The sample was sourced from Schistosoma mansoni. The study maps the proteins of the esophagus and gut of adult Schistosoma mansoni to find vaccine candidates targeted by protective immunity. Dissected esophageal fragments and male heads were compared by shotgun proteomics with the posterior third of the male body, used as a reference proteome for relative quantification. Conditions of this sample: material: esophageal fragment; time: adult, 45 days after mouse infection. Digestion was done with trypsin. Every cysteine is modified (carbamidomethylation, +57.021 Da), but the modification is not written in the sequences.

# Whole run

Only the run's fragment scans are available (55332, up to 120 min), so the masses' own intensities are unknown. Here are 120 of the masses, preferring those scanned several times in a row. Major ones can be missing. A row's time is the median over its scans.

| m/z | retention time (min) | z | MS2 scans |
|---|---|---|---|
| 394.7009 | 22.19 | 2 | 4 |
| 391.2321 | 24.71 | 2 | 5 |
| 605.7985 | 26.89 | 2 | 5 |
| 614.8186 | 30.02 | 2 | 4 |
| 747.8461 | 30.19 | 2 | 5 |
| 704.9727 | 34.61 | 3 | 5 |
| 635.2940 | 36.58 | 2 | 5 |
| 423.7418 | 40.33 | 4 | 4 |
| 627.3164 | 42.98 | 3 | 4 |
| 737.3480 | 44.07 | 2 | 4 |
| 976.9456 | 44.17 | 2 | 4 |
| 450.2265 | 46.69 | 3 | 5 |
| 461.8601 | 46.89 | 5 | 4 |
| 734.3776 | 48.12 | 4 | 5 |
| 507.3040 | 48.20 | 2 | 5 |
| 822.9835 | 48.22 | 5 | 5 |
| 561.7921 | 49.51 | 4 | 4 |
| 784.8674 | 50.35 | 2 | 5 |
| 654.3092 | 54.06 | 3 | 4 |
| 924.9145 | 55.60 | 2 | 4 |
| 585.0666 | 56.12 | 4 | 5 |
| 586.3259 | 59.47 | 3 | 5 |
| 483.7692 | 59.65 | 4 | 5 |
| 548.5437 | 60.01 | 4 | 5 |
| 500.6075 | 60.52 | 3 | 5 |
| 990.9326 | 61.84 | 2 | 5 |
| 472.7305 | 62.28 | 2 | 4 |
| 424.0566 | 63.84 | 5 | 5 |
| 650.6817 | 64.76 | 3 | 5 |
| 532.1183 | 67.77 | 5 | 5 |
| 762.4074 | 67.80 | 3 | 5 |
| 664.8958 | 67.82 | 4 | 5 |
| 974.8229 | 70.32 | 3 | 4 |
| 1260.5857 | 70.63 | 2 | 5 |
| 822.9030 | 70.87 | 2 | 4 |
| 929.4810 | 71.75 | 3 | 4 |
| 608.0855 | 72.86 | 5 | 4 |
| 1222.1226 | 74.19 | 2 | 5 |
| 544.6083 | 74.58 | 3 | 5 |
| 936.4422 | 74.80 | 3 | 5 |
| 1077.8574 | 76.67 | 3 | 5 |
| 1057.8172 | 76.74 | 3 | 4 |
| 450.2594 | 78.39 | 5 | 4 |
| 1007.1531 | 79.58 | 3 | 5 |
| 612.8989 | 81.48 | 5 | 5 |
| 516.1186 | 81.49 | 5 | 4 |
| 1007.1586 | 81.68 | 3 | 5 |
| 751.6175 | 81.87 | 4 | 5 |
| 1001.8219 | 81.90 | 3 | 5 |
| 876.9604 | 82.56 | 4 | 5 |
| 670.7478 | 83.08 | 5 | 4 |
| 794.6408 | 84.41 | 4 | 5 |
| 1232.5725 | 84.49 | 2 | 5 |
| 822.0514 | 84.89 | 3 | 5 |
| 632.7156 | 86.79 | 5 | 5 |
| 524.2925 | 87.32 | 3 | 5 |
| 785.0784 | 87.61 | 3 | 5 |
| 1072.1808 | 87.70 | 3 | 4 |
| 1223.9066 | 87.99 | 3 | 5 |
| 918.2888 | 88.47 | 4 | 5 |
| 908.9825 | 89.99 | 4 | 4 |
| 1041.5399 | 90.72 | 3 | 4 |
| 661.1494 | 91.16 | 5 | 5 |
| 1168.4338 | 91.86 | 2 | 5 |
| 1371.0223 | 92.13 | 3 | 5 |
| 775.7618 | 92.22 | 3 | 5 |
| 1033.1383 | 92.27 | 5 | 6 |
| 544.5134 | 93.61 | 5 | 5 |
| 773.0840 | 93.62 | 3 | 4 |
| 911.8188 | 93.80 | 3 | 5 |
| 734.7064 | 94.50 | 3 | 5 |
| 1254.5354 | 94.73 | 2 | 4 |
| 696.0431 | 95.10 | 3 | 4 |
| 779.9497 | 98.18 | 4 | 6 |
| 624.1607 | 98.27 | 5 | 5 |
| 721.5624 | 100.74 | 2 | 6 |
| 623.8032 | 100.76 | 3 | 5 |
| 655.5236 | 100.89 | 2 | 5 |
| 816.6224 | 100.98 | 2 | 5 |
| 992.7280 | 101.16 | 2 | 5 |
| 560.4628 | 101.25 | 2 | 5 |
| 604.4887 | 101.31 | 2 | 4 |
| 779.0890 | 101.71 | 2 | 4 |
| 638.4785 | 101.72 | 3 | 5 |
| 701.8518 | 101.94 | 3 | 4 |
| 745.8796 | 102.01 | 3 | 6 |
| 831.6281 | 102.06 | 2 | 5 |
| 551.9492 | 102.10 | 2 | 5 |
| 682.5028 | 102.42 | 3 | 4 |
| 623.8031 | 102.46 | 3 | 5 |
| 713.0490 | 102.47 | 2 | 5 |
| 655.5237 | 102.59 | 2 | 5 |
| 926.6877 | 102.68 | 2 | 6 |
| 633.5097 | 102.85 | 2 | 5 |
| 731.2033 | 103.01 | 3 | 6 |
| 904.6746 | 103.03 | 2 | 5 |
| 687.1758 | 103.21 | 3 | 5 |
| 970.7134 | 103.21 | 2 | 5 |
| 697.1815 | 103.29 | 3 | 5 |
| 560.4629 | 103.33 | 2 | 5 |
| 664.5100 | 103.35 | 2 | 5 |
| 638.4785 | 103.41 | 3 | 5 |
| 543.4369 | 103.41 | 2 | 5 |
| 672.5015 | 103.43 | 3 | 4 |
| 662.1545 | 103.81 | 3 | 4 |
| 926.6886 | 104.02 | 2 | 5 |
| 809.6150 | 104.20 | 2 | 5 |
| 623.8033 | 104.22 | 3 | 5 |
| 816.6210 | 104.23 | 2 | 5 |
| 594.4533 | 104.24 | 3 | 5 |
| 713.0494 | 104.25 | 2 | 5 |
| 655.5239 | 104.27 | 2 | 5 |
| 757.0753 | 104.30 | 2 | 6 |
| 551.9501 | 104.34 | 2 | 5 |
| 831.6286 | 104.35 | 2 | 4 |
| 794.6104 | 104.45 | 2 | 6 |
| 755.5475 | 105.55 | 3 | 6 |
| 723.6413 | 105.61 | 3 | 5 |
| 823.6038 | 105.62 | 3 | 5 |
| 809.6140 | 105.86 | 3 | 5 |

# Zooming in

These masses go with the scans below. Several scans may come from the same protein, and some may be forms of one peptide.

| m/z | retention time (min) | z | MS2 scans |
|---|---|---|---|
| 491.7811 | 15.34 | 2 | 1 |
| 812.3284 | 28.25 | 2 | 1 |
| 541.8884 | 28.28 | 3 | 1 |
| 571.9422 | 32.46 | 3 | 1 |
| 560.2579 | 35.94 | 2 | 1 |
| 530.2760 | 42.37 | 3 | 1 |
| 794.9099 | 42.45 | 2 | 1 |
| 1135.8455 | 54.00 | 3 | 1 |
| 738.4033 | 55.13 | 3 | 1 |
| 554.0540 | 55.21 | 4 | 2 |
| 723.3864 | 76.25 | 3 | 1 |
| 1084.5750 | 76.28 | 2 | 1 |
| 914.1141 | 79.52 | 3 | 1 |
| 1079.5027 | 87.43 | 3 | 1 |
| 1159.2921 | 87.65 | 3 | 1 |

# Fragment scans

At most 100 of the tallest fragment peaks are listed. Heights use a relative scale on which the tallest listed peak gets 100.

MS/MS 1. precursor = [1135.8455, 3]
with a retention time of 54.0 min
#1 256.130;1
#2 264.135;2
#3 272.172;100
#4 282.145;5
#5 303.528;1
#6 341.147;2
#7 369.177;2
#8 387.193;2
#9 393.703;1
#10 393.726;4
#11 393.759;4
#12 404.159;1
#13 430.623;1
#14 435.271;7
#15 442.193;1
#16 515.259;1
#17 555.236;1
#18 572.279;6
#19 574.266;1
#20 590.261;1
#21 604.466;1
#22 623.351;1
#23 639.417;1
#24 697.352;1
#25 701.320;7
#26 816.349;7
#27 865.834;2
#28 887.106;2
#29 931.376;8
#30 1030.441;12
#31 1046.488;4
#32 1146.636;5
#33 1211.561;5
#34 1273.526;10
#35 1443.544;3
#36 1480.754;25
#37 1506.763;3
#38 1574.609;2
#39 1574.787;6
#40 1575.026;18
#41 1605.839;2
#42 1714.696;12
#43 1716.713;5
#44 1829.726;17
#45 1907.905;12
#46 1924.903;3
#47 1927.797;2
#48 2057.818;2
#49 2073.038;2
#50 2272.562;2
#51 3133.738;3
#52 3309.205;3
Marked peaks: 272.172 y2 +PR, 515.259 y4 +QD, 572.279 y5 +G, 701.320 y6 +E, 816.349 y7 +D, 931.376 y8 +D, 1030.441 y9 +V, 1273.526 y11 +NE, 1714.696 y15, 404.159 b4, 590.261 b6 +VS, 341.147 int. PDQ, 442.193 int. PDQT
Leading candidate: TMNGVSTSDSLIVPTTSPDQTNEVDDEGQDPR
Confidence in the match: fairly high

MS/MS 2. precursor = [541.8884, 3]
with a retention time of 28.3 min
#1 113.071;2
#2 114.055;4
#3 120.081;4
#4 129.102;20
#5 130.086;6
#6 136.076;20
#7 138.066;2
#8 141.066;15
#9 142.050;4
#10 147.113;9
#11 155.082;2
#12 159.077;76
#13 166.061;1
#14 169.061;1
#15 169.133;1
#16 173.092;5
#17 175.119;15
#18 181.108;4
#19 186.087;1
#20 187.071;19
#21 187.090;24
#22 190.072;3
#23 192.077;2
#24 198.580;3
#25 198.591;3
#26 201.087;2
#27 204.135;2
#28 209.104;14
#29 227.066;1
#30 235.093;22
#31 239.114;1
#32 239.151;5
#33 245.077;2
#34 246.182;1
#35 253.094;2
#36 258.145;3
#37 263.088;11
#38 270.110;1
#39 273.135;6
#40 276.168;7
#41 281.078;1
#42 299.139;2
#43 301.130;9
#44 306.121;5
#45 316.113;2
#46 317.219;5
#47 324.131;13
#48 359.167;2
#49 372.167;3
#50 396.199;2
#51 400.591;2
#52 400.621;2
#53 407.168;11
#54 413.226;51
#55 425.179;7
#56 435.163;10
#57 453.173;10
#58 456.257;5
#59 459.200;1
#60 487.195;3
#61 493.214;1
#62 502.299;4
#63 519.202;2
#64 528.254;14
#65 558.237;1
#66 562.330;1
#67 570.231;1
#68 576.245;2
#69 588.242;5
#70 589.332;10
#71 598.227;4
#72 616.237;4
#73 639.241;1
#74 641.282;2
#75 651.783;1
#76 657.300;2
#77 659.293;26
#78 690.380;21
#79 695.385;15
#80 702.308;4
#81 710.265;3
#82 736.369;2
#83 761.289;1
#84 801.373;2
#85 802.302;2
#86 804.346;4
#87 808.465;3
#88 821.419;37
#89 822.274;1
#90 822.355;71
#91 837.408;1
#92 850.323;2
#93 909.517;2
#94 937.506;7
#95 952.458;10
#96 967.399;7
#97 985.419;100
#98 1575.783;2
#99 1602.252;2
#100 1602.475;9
Marked peaks: 175.119 y1 +R, 276.168 y2 +T, 413.226 y3 +H, 528.254 y4 +D, 659.293 y5 +M, 822.355 y6 +Y, 985.419 y7 +Y, 493.214 y7++, 187.071 b2 +DA, 316.113 b3 +E, 639.241 b6 +DAH, 802.302 b7 +Y, 396.199 y3-NH3, 641.282 y5-H2O, 804.346 y6-H2O, 169.061 b2-H2O, 159.077 a2, 173.092 int. AE-CO, 181.108 int. AH-CO, 201.087 int. AE, 209.104 int. AH, 227.066 int. ED-H2O, 239.114 int. HT, 245.077 int. ED, 253.094 int. DH, 273.135 int. HY-CO, 301.130 int. HY, 324.131 int. DAH, 372.167 int. AHY, 453.173 int. EDAH, 487.195 int. DAHY, 136.076 imm. Y
Leading candidate: DAEDAHYYMDHTR
Confidence in the match: high
Further peaks fit a co-eluting peptide: MMMTSGQAVK (2+, m/z 542.25): 147.113 y1, 246.182 y2, 263.088 b2, 317.219 y3, 502.299 y5, 589.332 y6, 690.380 y7, 821.419 y8, 952.458 y9

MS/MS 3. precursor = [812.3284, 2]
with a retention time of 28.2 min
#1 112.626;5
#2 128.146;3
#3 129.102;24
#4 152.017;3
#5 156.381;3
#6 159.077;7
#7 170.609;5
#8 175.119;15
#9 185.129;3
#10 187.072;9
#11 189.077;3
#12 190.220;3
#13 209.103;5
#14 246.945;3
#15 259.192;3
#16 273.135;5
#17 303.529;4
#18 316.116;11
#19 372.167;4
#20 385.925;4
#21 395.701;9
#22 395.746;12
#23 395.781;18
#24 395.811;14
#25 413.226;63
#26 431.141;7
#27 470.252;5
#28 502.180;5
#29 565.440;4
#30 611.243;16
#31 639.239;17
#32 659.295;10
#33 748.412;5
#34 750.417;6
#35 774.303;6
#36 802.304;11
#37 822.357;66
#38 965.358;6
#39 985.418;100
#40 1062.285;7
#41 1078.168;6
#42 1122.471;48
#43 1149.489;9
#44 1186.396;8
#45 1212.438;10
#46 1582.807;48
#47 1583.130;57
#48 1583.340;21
Same neutral mass as scan 2, at another charge and at about the same time. Shared peaks include that scan's b3, b6, b7, y1, y3, y5, y6 and y7.
Marked peaks: 175.119 y1 +R, 413.226 y3 +HT, 659.295 y5 +MD, 822.357 y6 +Y, 985.418 y7 +Y, 1122.471 y8 +H, 187.072 b2 +DA, 316.116 b3 +E, 431.141 b4 +D, 502.180 b5 +A, 639.239 b6 +H, 802.304 b7 +Y, 965.358 b8 +Y, 159.077 a2, 611.243 a6, 774.303 a7, 209.103 int. AH, 372.167 int. AHY
Leading candidate: DAEDAHYYMDHTR
Confidence in the match: high

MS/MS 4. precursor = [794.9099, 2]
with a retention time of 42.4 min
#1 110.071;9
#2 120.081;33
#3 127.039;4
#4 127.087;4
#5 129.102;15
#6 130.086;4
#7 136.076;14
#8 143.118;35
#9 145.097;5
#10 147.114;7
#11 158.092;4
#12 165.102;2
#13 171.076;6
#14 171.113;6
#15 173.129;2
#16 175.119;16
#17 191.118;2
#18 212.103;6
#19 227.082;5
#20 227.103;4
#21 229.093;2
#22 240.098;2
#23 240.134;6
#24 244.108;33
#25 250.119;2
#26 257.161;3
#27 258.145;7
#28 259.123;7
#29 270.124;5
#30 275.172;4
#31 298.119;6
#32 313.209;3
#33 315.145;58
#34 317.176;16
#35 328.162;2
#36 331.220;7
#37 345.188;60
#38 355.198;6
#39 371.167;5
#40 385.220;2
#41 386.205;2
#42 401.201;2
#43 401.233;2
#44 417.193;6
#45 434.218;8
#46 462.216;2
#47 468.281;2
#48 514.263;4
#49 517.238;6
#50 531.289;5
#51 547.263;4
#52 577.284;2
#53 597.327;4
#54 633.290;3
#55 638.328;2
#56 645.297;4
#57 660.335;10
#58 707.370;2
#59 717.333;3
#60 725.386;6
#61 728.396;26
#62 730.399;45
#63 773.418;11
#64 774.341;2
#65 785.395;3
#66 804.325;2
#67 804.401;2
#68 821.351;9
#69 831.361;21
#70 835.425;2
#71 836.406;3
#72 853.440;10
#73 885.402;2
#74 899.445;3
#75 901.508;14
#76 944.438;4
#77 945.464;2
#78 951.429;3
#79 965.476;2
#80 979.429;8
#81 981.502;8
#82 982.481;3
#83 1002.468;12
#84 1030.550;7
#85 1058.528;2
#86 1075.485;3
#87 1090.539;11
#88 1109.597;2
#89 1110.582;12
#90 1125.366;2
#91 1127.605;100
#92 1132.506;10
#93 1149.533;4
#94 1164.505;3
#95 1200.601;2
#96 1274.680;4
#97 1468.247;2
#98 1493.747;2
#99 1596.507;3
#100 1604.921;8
Marked peaks: 147.114 y1 +K, 275.172 y2 +Q, 531.289 y4 +QQ, 660.335 y5 +E, 773.418 y6 +L, 901.508 y7 +K, 1030.550 y8 +E, 1127.605 y9 +P, 1274.680 y10 +F, 244.108 b2 +WG, 315.145 b3 +A, 462.216 b4 +F, 1058.528 b9, 129.102 y1-H2O, 130.086 y1-NH3, 257.161 y2-H2O, 258.145 y2-NH3, 385.220 y3-H2O, 386.205 y3-NH3, 514.263 y4-NH3, 1109.597 y9-H2O, 1110.582 y9-NH3, 434.218 a4, 355.198 int. PEK, 468.281 int. PEKL, 597.327 int. PEKLE, 725.386 int. PEKLEQ, 120.081 imm. F
Leading candidate: WGAFPEKLEQQQK
Confidence in the match: high

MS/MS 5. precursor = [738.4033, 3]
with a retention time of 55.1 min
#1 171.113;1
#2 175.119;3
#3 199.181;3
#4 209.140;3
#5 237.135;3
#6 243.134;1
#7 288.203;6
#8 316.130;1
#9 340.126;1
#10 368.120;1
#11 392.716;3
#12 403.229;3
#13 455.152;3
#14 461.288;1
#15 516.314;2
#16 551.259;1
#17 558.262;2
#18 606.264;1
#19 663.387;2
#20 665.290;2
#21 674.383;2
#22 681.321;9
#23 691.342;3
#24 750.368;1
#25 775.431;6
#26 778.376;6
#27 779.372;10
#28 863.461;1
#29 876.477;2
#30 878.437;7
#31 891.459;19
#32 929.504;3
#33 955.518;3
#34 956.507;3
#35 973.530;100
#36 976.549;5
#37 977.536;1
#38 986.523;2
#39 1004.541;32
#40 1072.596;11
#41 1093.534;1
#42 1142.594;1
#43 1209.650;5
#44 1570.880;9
Marked peaks: 175.119 y1 +R, 288.203 y2 +L, 674.383 y6, 775.431 y7 +T, 876.477 y8 +T, 973.530 y9 +P, 1072.596 y10 +V, 1209.650 y11 +H, 681.321 b6, 778.376 b7 +P, 891.459 b8 +L, 1004.541 b9 +I, 955.518 y9-H2O, 956.507 y9-NH3, 986.523 b9-H2O, 199.181 a2, 863.461 a8, 976.549 a9, 209.140 int. HV-CO, 237.135 int. HV, 243.134 int. IE, 340.126 int. SHD, 368.120 int. HDD, 455.152 int. SHDD, 461.288 int. PLIH
Leading candidate: LLSHDDPLIHVPTTGSIELR
Confidence in the match: high

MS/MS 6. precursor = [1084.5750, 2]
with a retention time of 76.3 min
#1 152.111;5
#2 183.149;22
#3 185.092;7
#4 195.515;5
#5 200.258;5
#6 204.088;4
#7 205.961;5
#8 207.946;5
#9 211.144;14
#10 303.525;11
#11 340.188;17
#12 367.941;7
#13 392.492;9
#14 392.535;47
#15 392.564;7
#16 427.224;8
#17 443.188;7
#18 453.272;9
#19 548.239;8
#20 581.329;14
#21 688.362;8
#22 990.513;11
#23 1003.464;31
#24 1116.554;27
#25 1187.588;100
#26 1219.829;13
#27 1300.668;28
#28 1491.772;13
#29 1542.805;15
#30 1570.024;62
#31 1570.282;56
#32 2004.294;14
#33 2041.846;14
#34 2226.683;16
Marked peaks: 688.362 y6, 1003.464 y9 +DEA, 1116.554 y10 +I, 1187.588 y11 +A, 1300.668 y12 +I, 340.188 int. PIE, 443.188 int. QQAD, 453.272 int. PIEL, 581.329 int. PIELQ
Leading candidate: VTSPIELQIAIDEAVQQADK
Confidence in the match: fairly high

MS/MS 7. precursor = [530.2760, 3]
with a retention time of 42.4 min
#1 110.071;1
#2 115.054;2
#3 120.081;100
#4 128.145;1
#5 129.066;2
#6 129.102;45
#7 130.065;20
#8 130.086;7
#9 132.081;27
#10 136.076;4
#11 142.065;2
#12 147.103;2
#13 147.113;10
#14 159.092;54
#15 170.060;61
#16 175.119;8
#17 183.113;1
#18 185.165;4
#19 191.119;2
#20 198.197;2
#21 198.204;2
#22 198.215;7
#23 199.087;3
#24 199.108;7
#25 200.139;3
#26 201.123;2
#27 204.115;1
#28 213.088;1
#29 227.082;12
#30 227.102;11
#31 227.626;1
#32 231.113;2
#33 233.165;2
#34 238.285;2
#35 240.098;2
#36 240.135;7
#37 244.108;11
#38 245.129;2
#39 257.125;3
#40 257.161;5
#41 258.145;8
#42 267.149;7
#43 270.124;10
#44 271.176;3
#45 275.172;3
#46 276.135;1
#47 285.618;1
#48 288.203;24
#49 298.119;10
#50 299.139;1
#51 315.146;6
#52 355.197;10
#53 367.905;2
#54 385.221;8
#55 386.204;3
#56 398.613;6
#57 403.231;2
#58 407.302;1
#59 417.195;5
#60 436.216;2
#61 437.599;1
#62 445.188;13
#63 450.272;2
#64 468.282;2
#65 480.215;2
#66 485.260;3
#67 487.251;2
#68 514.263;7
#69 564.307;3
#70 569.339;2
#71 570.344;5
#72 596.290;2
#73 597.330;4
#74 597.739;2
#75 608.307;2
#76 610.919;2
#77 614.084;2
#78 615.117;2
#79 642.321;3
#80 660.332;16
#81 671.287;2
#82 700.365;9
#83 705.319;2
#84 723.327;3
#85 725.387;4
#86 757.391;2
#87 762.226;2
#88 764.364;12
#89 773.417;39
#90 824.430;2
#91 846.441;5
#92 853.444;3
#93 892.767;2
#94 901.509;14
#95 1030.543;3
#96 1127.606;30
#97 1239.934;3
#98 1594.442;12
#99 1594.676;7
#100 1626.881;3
Same neutral mass as scan 4, in a different charge state and at about the same time. Recurring here: scan 4's b2, b3, y1, y2, y5, y6, y7 and y9.
Marked peaks: 147.113 y1 +K, 275.172 y2 +Q, 403.231 y3 +Q, 660.332 y5 +EQ, 773.417 y6 +L, 901.509 y7 +K, 1127.606 y9 +PE, 564.307 y9++, 244.108 b2 +WG, 315.146 b3 +A, 129.102 y1-H2O, 130.086 y1-NH3, 257.161 y2-H2O, 258.145 y2-NH3, 385.221 y3-H2O, 386.204 y3-NH3, 514.263 y4-NH3, 642.321 y5-H2O, 129.066 int. GA, 199.108 int. PE-CO, 227.102 int. PE, 245.129 int. FP, 257.125 int. QQ, 276.135 int. GAF, 355.197 int. PEK, 468.282 int. PEKL, 725.387 int. PEKLEQ, 120.081 imm. F, 159.092 imm. W
Leading candidate: WGAFPEKLEQQQK
Confidence in the match: high

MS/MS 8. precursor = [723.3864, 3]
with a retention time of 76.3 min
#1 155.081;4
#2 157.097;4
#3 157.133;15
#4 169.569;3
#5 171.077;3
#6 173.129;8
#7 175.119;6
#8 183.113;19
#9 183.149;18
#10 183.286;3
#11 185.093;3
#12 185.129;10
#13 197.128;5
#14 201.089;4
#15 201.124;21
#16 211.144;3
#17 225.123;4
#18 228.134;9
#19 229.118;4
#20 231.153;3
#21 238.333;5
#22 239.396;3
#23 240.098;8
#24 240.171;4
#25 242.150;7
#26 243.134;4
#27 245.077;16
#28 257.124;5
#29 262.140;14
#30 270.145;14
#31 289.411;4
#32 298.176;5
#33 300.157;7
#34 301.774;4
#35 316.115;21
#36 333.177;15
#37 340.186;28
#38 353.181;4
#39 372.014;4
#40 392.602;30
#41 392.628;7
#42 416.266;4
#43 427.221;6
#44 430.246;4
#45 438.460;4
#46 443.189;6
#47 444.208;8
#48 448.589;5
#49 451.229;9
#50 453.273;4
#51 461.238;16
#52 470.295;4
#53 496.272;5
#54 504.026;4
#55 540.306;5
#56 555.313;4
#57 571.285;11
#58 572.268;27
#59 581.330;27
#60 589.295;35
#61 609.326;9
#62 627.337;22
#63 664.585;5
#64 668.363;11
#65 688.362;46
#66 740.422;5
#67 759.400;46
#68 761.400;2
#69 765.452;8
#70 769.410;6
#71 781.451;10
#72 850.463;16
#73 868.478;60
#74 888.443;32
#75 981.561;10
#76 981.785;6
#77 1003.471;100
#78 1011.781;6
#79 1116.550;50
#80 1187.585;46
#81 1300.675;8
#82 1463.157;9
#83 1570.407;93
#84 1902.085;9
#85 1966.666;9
Same neutral mass as scan 6, in a different charge state and at about the same time. The peaks in common include scan 6's y6, y9, y10, y11 and y12.
Marked peaks: 262.140 y2 +DK, 333.177 y3 +A, 461.238 y4 +Q, 589.295 y5 +Q, 688.362 y6 +V, 759.400 y7 +A, 888.443 y8 +E, 1003.471 y9 +D, 1116.550 y10 +I, 1187.585 y11 +A, 1300.675 y12 +I, 201.124 b2 +VT, 627.337 b6, 740.422 b7 +L, 868.478 b8 +Q, 981.561 b9 +I, 444.208 y4-NH3, 571.285 y5-H2O, 572.268 y5-NH3, 183.113 b2-H2O, 270.145 b3-H2O, 609.326 b6-H2O, 850.463 b8-H2O, 173.129 a2, 157.097 int. SP-CO, 157.133 int. IA-CO, 183.149 int. PI-CO, 185.093 int. SP, 185.129 int. IA, 201.089 int. EA, 211.144 int. PI, 225.123 int. IE-H2O, 228.134 int. VQ, 229.118 int. ID, 242.150 int. LQ, 243.134 int. IE, 245.077 int. DE, 257.124 int. QQ, 298.176 int. SPI, 300.157 int. AID, 316.115 int. DEA, 340.186 int. PIE, 427.221 int. SPIE, 443.189 int. QQAD, 453.273 int. PIEL, 581.330 int. PIELQ
Leading candidate: VTSPIELQIAIDEAVQQADK
Confidence in the match: high

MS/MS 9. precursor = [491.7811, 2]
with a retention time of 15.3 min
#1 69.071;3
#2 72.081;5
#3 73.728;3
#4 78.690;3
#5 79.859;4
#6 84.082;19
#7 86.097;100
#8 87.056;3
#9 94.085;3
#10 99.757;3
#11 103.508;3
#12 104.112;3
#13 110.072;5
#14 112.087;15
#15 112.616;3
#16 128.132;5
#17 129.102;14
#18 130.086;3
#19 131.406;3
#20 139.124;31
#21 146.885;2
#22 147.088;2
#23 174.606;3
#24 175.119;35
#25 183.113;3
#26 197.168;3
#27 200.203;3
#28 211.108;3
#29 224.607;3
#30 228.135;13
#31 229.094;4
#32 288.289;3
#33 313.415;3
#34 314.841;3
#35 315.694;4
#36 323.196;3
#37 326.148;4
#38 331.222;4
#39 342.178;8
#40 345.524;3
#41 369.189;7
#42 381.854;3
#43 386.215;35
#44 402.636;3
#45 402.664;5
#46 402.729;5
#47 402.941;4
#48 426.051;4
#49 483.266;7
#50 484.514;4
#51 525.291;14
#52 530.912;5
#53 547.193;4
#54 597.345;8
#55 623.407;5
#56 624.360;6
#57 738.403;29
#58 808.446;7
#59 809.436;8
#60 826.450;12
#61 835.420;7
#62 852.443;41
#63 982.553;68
Marked peaks: 175.119 y1 +R, 386.215 y3 +PN, 228.135 b2 +IN, 342.178 b3 +N, 597.345 b5 +VR, 808.446 b7 +PN, 369.189 y3-NH3, 525.291 y4-NH3, 624.360 y5-NH3, 738.403 y6-NH3, 852.443 y7-NH3, 211.108 b2-NH3, 483.266 p-NH3++, 982.553 p, 229.094 int. NN, 72.081 imm. V, 86.097 imm. L/I, 87.056 imm. N, 112.087 imm. R-NH3
Leading candidate: INNVRPNR
Confidence in the match: fairly high

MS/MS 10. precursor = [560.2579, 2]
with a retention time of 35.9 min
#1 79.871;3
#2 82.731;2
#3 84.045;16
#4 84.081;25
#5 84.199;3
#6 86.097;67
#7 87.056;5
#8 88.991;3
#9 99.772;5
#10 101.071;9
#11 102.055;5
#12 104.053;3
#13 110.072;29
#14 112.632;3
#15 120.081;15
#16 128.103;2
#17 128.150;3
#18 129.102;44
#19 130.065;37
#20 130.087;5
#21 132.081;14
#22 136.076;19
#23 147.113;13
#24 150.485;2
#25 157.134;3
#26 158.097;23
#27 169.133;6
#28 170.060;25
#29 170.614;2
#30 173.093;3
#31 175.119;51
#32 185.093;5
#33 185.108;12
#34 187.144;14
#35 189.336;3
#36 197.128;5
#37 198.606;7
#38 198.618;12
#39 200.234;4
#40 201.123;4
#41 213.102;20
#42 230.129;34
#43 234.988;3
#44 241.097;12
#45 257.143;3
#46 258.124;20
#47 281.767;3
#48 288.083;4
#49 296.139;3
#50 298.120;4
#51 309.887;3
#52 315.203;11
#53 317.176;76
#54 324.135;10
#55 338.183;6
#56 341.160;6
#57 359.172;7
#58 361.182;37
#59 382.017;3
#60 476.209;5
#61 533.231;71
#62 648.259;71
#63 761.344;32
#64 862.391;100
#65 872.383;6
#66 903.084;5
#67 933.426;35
Marked peaks: 175.119 y1 +R, 361.182 y3 +AD, 476.209 y4 +D, 533.231 y5 +G, 648.259 y6 +D, 761.344 y7 +I, 862.391 y8 +T, 933.426 y9 +A, 258.124 b2 +WA, 359.172 b3 +T, 341.160 b3-H2O, 230.129 a2, 173.093 int. AT, 288.083 int. DGD, 86.097 imm. L/I
Leading candidate: WATIDGDADR
Confidence in the match: high

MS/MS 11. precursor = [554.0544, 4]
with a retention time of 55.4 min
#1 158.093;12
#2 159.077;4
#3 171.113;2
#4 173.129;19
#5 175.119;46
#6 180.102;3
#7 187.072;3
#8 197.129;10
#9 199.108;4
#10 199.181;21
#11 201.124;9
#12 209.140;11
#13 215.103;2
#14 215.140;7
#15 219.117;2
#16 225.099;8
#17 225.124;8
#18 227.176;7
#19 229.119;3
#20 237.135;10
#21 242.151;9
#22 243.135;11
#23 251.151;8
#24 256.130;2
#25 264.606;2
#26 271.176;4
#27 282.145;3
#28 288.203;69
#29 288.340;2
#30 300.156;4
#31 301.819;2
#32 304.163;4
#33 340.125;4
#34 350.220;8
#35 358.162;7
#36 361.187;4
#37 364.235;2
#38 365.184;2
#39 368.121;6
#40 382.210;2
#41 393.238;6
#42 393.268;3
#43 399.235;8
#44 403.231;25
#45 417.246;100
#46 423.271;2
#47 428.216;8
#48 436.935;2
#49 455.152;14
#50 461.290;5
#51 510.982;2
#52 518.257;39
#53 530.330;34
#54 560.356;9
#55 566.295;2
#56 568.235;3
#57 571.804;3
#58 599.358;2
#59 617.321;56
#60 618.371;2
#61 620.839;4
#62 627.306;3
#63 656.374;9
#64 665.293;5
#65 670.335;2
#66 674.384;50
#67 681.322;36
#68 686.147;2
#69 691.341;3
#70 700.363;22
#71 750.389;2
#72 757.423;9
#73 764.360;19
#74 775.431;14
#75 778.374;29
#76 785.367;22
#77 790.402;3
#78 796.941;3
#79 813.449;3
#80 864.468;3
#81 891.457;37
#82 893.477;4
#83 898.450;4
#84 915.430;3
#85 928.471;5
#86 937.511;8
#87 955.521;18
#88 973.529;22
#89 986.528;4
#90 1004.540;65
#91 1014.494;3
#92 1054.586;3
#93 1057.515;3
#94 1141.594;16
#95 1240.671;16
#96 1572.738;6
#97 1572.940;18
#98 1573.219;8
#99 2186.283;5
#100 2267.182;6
Same neutral mass as scan 5, at another charge and at about the same time. Shared peaks include that scan's b7, b8, b9, y1, y2, y6, y7 and y9.
Marked peaks: 175.119 y1 +R, 288.203 y2 +L, 417.246 y3 +E, 530.330 y4 +I, 674.384 y6 +GS, 775.431 y7 +T, 973.529 y9 +PT, 227.176 b2 +LL, 566.295 b5 +SHD, 681.322 b6 +D, 778.374 b7 +P, 891.457 b8 +L, 1004.540 b9 +I, 1141.594 b10 +H, 1240.671 b11 +V, 620.839 b11++, 158.093 y1-NH3, 271.176 y2-NH3, 399.235 y3-H2O, 656.374 y6-H2O, 757.423 y7-H2O, 955.521 y9-H2O, 1054.586 y10-H2O, 986.528 b9-H2O, 199.181 a2, 159.077 int. TG, 171.113 int. PT-CO, 173.129 int. LS-CO, 197.129 int. VP, 199.108 int. PT, 201.124 int. LS, 209.140 int. HV-CO, 215.140 int. IE-CO, 225.099 int. SH, 225.124 int. IE-H2O, 237.135 int. HV, 243.135 int. IE, 251.151 int. IH, 282.145 int. PTT-H2O, 300.156 int. PTT, 340.125 int. SHD, 350.220 int. IHV, 364.235 int. LIH, 368.121 int. HDD, 455.152 int. SHDD, 461.290 int. PLIH, 560.356 int. PLIHV
Leading candidate: LLSHDDPLIHVPTTGSIELR
Confidence in the match: high
Further peaks fit a co-eluting peptide: LQGELEDLM[Oxidation]VDVER (3+, m/z 554.61): 242.151 b2, 304.163 y2, 403.231 y3, 428.216 b4, 518.257 y4, 764.360 y6, 785.367 b7, 898.450 b8

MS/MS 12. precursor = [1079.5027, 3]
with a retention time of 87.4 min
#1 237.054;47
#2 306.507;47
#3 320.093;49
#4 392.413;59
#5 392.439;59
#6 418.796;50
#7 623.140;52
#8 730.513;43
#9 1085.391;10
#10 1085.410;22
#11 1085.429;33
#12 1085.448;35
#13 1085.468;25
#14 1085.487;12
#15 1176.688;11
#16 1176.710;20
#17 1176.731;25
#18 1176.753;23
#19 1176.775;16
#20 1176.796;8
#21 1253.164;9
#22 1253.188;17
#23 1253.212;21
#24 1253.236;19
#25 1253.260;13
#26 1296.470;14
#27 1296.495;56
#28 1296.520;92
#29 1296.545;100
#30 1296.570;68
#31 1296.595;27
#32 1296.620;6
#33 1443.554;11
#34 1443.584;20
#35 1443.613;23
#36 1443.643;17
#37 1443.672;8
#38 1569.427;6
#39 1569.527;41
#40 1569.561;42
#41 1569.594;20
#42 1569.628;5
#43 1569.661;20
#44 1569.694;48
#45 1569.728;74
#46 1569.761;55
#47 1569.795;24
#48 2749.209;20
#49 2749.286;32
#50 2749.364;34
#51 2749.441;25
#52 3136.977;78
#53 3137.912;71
Marked peaks: no ion series assigned
Leading candidate: unassigned

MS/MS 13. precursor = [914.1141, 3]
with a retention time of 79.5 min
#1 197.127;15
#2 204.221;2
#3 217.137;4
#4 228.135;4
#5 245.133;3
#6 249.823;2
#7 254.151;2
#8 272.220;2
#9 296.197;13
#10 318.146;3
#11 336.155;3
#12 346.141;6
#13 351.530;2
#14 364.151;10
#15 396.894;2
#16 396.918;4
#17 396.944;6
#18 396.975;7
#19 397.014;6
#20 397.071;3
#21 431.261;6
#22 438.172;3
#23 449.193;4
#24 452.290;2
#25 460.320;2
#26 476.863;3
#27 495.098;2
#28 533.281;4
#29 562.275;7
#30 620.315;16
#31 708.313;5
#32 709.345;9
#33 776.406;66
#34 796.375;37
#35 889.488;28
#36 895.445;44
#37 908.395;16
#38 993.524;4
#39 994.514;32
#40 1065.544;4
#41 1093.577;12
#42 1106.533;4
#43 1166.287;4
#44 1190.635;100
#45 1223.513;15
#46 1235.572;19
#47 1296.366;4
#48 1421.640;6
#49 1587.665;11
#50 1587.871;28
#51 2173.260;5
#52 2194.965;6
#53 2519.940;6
Marked peaks: 449.193 y3 +NCR, 562.275 y4 +I, 709.345 y5 +F, 796.375 y6 +S, 895.445 y7 +V, 994.514 y8 +V, 1093.577 y9 +V, 1190.635 y10 +P, 1106.533 b11, 1235.572 b12 +E, 1421.640 b13 +W, 197.127 int. PV, 217.137 int. ML-CO, 228.135 int. IN, 245.133 int. ML, 296.197 int. PVV
Leading candidate: LVDPHGGMLDAEWEPVVVSFINCR
Confidence in the match: fairly high

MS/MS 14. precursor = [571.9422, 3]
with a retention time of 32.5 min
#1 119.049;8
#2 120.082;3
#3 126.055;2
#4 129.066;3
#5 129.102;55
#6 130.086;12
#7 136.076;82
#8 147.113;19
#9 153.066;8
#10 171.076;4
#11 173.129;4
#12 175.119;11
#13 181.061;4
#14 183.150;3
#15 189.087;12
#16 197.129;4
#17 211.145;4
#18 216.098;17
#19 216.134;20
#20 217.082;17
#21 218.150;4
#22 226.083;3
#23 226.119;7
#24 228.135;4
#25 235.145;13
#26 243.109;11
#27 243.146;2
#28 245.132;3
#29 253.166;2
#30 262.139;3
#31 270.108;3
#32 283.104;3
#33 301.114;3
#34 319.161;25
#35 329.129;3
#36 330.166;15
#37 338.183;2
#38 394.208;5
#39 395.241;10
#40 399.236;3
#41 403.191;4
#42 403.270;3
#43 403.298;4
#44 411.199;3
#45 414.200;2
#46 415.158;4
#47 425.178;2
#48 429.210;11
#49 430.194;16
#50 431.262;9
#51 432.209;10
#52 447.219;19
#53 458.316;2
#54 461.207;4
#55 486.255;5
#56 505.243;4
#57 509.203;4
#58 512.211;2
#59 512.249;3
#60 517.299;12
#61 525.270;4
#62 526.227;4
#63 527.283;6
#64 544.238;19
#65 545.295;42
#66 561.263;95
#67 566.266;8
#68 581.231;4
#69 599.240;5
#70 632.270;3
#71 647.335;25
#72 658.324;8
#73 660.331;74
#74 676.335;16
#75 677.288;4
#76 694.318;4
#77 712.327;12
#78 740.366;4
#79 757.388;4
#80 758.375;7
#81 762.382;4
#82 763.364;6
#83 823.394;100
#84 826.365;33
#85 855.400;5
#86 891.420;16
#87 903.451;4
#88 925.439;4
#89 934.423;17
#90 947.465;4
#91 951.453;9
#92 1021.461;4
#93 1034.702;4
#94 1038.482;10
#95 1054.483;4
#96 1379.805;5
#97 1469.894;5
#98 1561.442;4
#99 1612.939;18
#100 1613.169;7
Marked peaks: 147.113 y1 +K, 262.139 y2 +D, 319.161 y3 +G, 447.219 y4 +Q, 561.263 y5 +N, 660.331 y6 +V, 823.394 y7 +Y, 951.453 y8 +Q, 1038.482 y9 +S, 216.134 b2 +SK, 432.209 b4 +SE, 545.295 b5 +I, 676.335 b6 +M, 763.364 b7 +S, 891.420 b8 +Q, 1054.483 b9 +Y, 129.102 y1-H2O, 130.086 y1-NH3, 429.210 y4-H2O, 430.194 y4-NH3, 544.238 y5-NH3, 403.191 y7-H2O++, 934.423 y8-NH3, 1021.461 y9-NH3, 414.200 b4-H2O, 527.283 b5-H2O, 658.324 b6-H2O, 517.299 a5, 566.266 p-NH3+++, 189.087 int. SE-CO, 216.098 int. SQ, 217.082 int. SE, 243.109 int. NQ, 245.132 int. IM, 301.114 int. QGD, 330.166 int. SEI, 415.158 int. NQGD, 461.207 int. SEIM, 505.243 int. QYVN, 136.076 imm. Y
Leading candidate: SKSEIMSQYVNQGDK
Confidence in the match: high

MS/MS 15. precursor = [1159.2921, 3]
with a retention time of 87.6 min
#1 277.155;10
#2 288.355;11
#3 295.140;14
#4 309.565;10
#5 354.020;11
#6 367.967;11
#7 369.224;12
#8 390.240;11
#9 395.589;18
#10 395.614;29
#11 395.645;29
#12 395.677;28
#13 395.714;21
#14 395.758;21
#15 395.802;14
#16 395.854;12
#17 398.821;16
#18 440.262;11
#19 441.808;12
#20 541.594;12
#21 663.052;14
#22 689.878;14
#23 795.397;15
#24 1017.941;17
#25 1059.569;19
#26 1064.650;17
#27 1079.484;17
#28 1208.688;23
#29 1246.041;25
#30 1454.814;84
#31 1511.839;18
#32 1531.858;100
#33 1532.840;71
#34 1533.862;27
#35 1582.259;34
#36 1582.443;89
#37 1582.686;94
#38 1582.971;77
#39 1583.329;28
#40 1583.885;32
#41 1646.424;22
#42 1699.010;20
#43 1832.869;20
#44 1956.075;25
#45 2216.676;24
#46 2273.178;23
Marked peaks: 369.224 y3 +PPR, 440.262 y4 +A, 1059.569 y9, 1531.858 y13, 277.155 b2 +LY, 390.240 b3 +I
Leading candidate: LYIYATPINNNELPQSLPLVYTYLIEAPPR
Confidence in the match: low

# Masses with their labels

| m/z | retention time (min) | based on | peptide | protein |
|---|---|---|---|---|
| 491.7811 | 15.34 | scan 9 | INNVRPNR | Putative serine/arginine rich splicing factor (A0A3Q0KE47) |
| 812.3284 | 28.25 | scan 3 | DAEDAHYYMDHTR | Putative serine/arginine rich splicing factor (A0A3Q0KE47) |
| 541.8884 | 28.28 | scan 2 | DAEDAHYYMDHTR | Putative serine/arginine rich splicing factor (A0A3Q0KE47) |
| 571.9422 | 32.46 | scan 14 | SKSEIMSQYVNQGDK | TGc domain-containing protein (A0A5K4F232) |
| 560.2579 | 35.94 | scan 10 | WATIDGDADR | Phosphoacetylglucosamine mutase (A0A3Q0KQQ5) |
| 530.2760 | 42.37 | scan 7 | WGAFPEKLEQQQK | TGc domain-containing protein (A0A5K4F232) |
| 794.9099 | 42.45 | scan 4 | WGAFPEKLEQQQK | TGc domain-containing protein (A0A5K4F232) |
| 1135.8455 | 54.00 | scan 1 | TMNGVSTSDSLIVPTTSPDQTNEVDDEGQDPR | TGc domain-containing protein (A0A5K4F232) |
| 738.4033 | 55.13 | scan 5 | LLSHDDPLIHVPTTGSIELR | TGc domain-containing protein (A0A5K4F232) |
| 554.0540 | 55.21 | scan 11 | LLSHDDPLIHVPTTGSIELR | TGc domain-containing protein (A0A5K4F232) |
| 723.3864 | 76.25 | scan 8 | VTSPIELQIAIDEAVQQADK | Phosphoacetylglucosamine mutase (A0A3Q0KQQ5) |
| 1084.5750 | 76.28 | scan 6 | VTSPIELQIAIDEAVQQADK | Phosphoacetylglucosamine mutase (A0A3Q0KQQ5) |
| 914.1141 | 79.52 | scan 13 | LVDPHGGMLDAEWEPVVVSFINCR | Phosphoacetylglucosamine mutase (A0A3Q0KQQ5) |
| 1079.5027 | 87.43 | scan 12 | not assigned | - |
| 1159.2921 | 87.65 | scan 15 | LYIYATPINNNELPQSLPLVYTYLIEAPPR (uncertain) | TGc domain-containing protein (A0A5K4F232), if the peptide is right |

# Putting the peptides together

- Scans 1, 4, 5, 7, 11 and 14: 4 peptides of TGc domain-containing protein (A0A5K4F232). These scans cover residues 709-728, 732-778 and 888-900 of its 917 residues. Scan 15 may belong here too.
- Scans 2, 3 and 9: 2 peptides of Putative serine/arginine rich splicing factor (A0A3Q0KE47). These scans cover residues 59-71 and 144-151 of its 210 residues.
- Scans 6, 8, 10 and 13: 3 peptides of Phosphoacetylglucosamine mutase (A0A3Q0KQQ5). These scans cover residues 80-103, 290-299 and 508-527 of its 593 residues.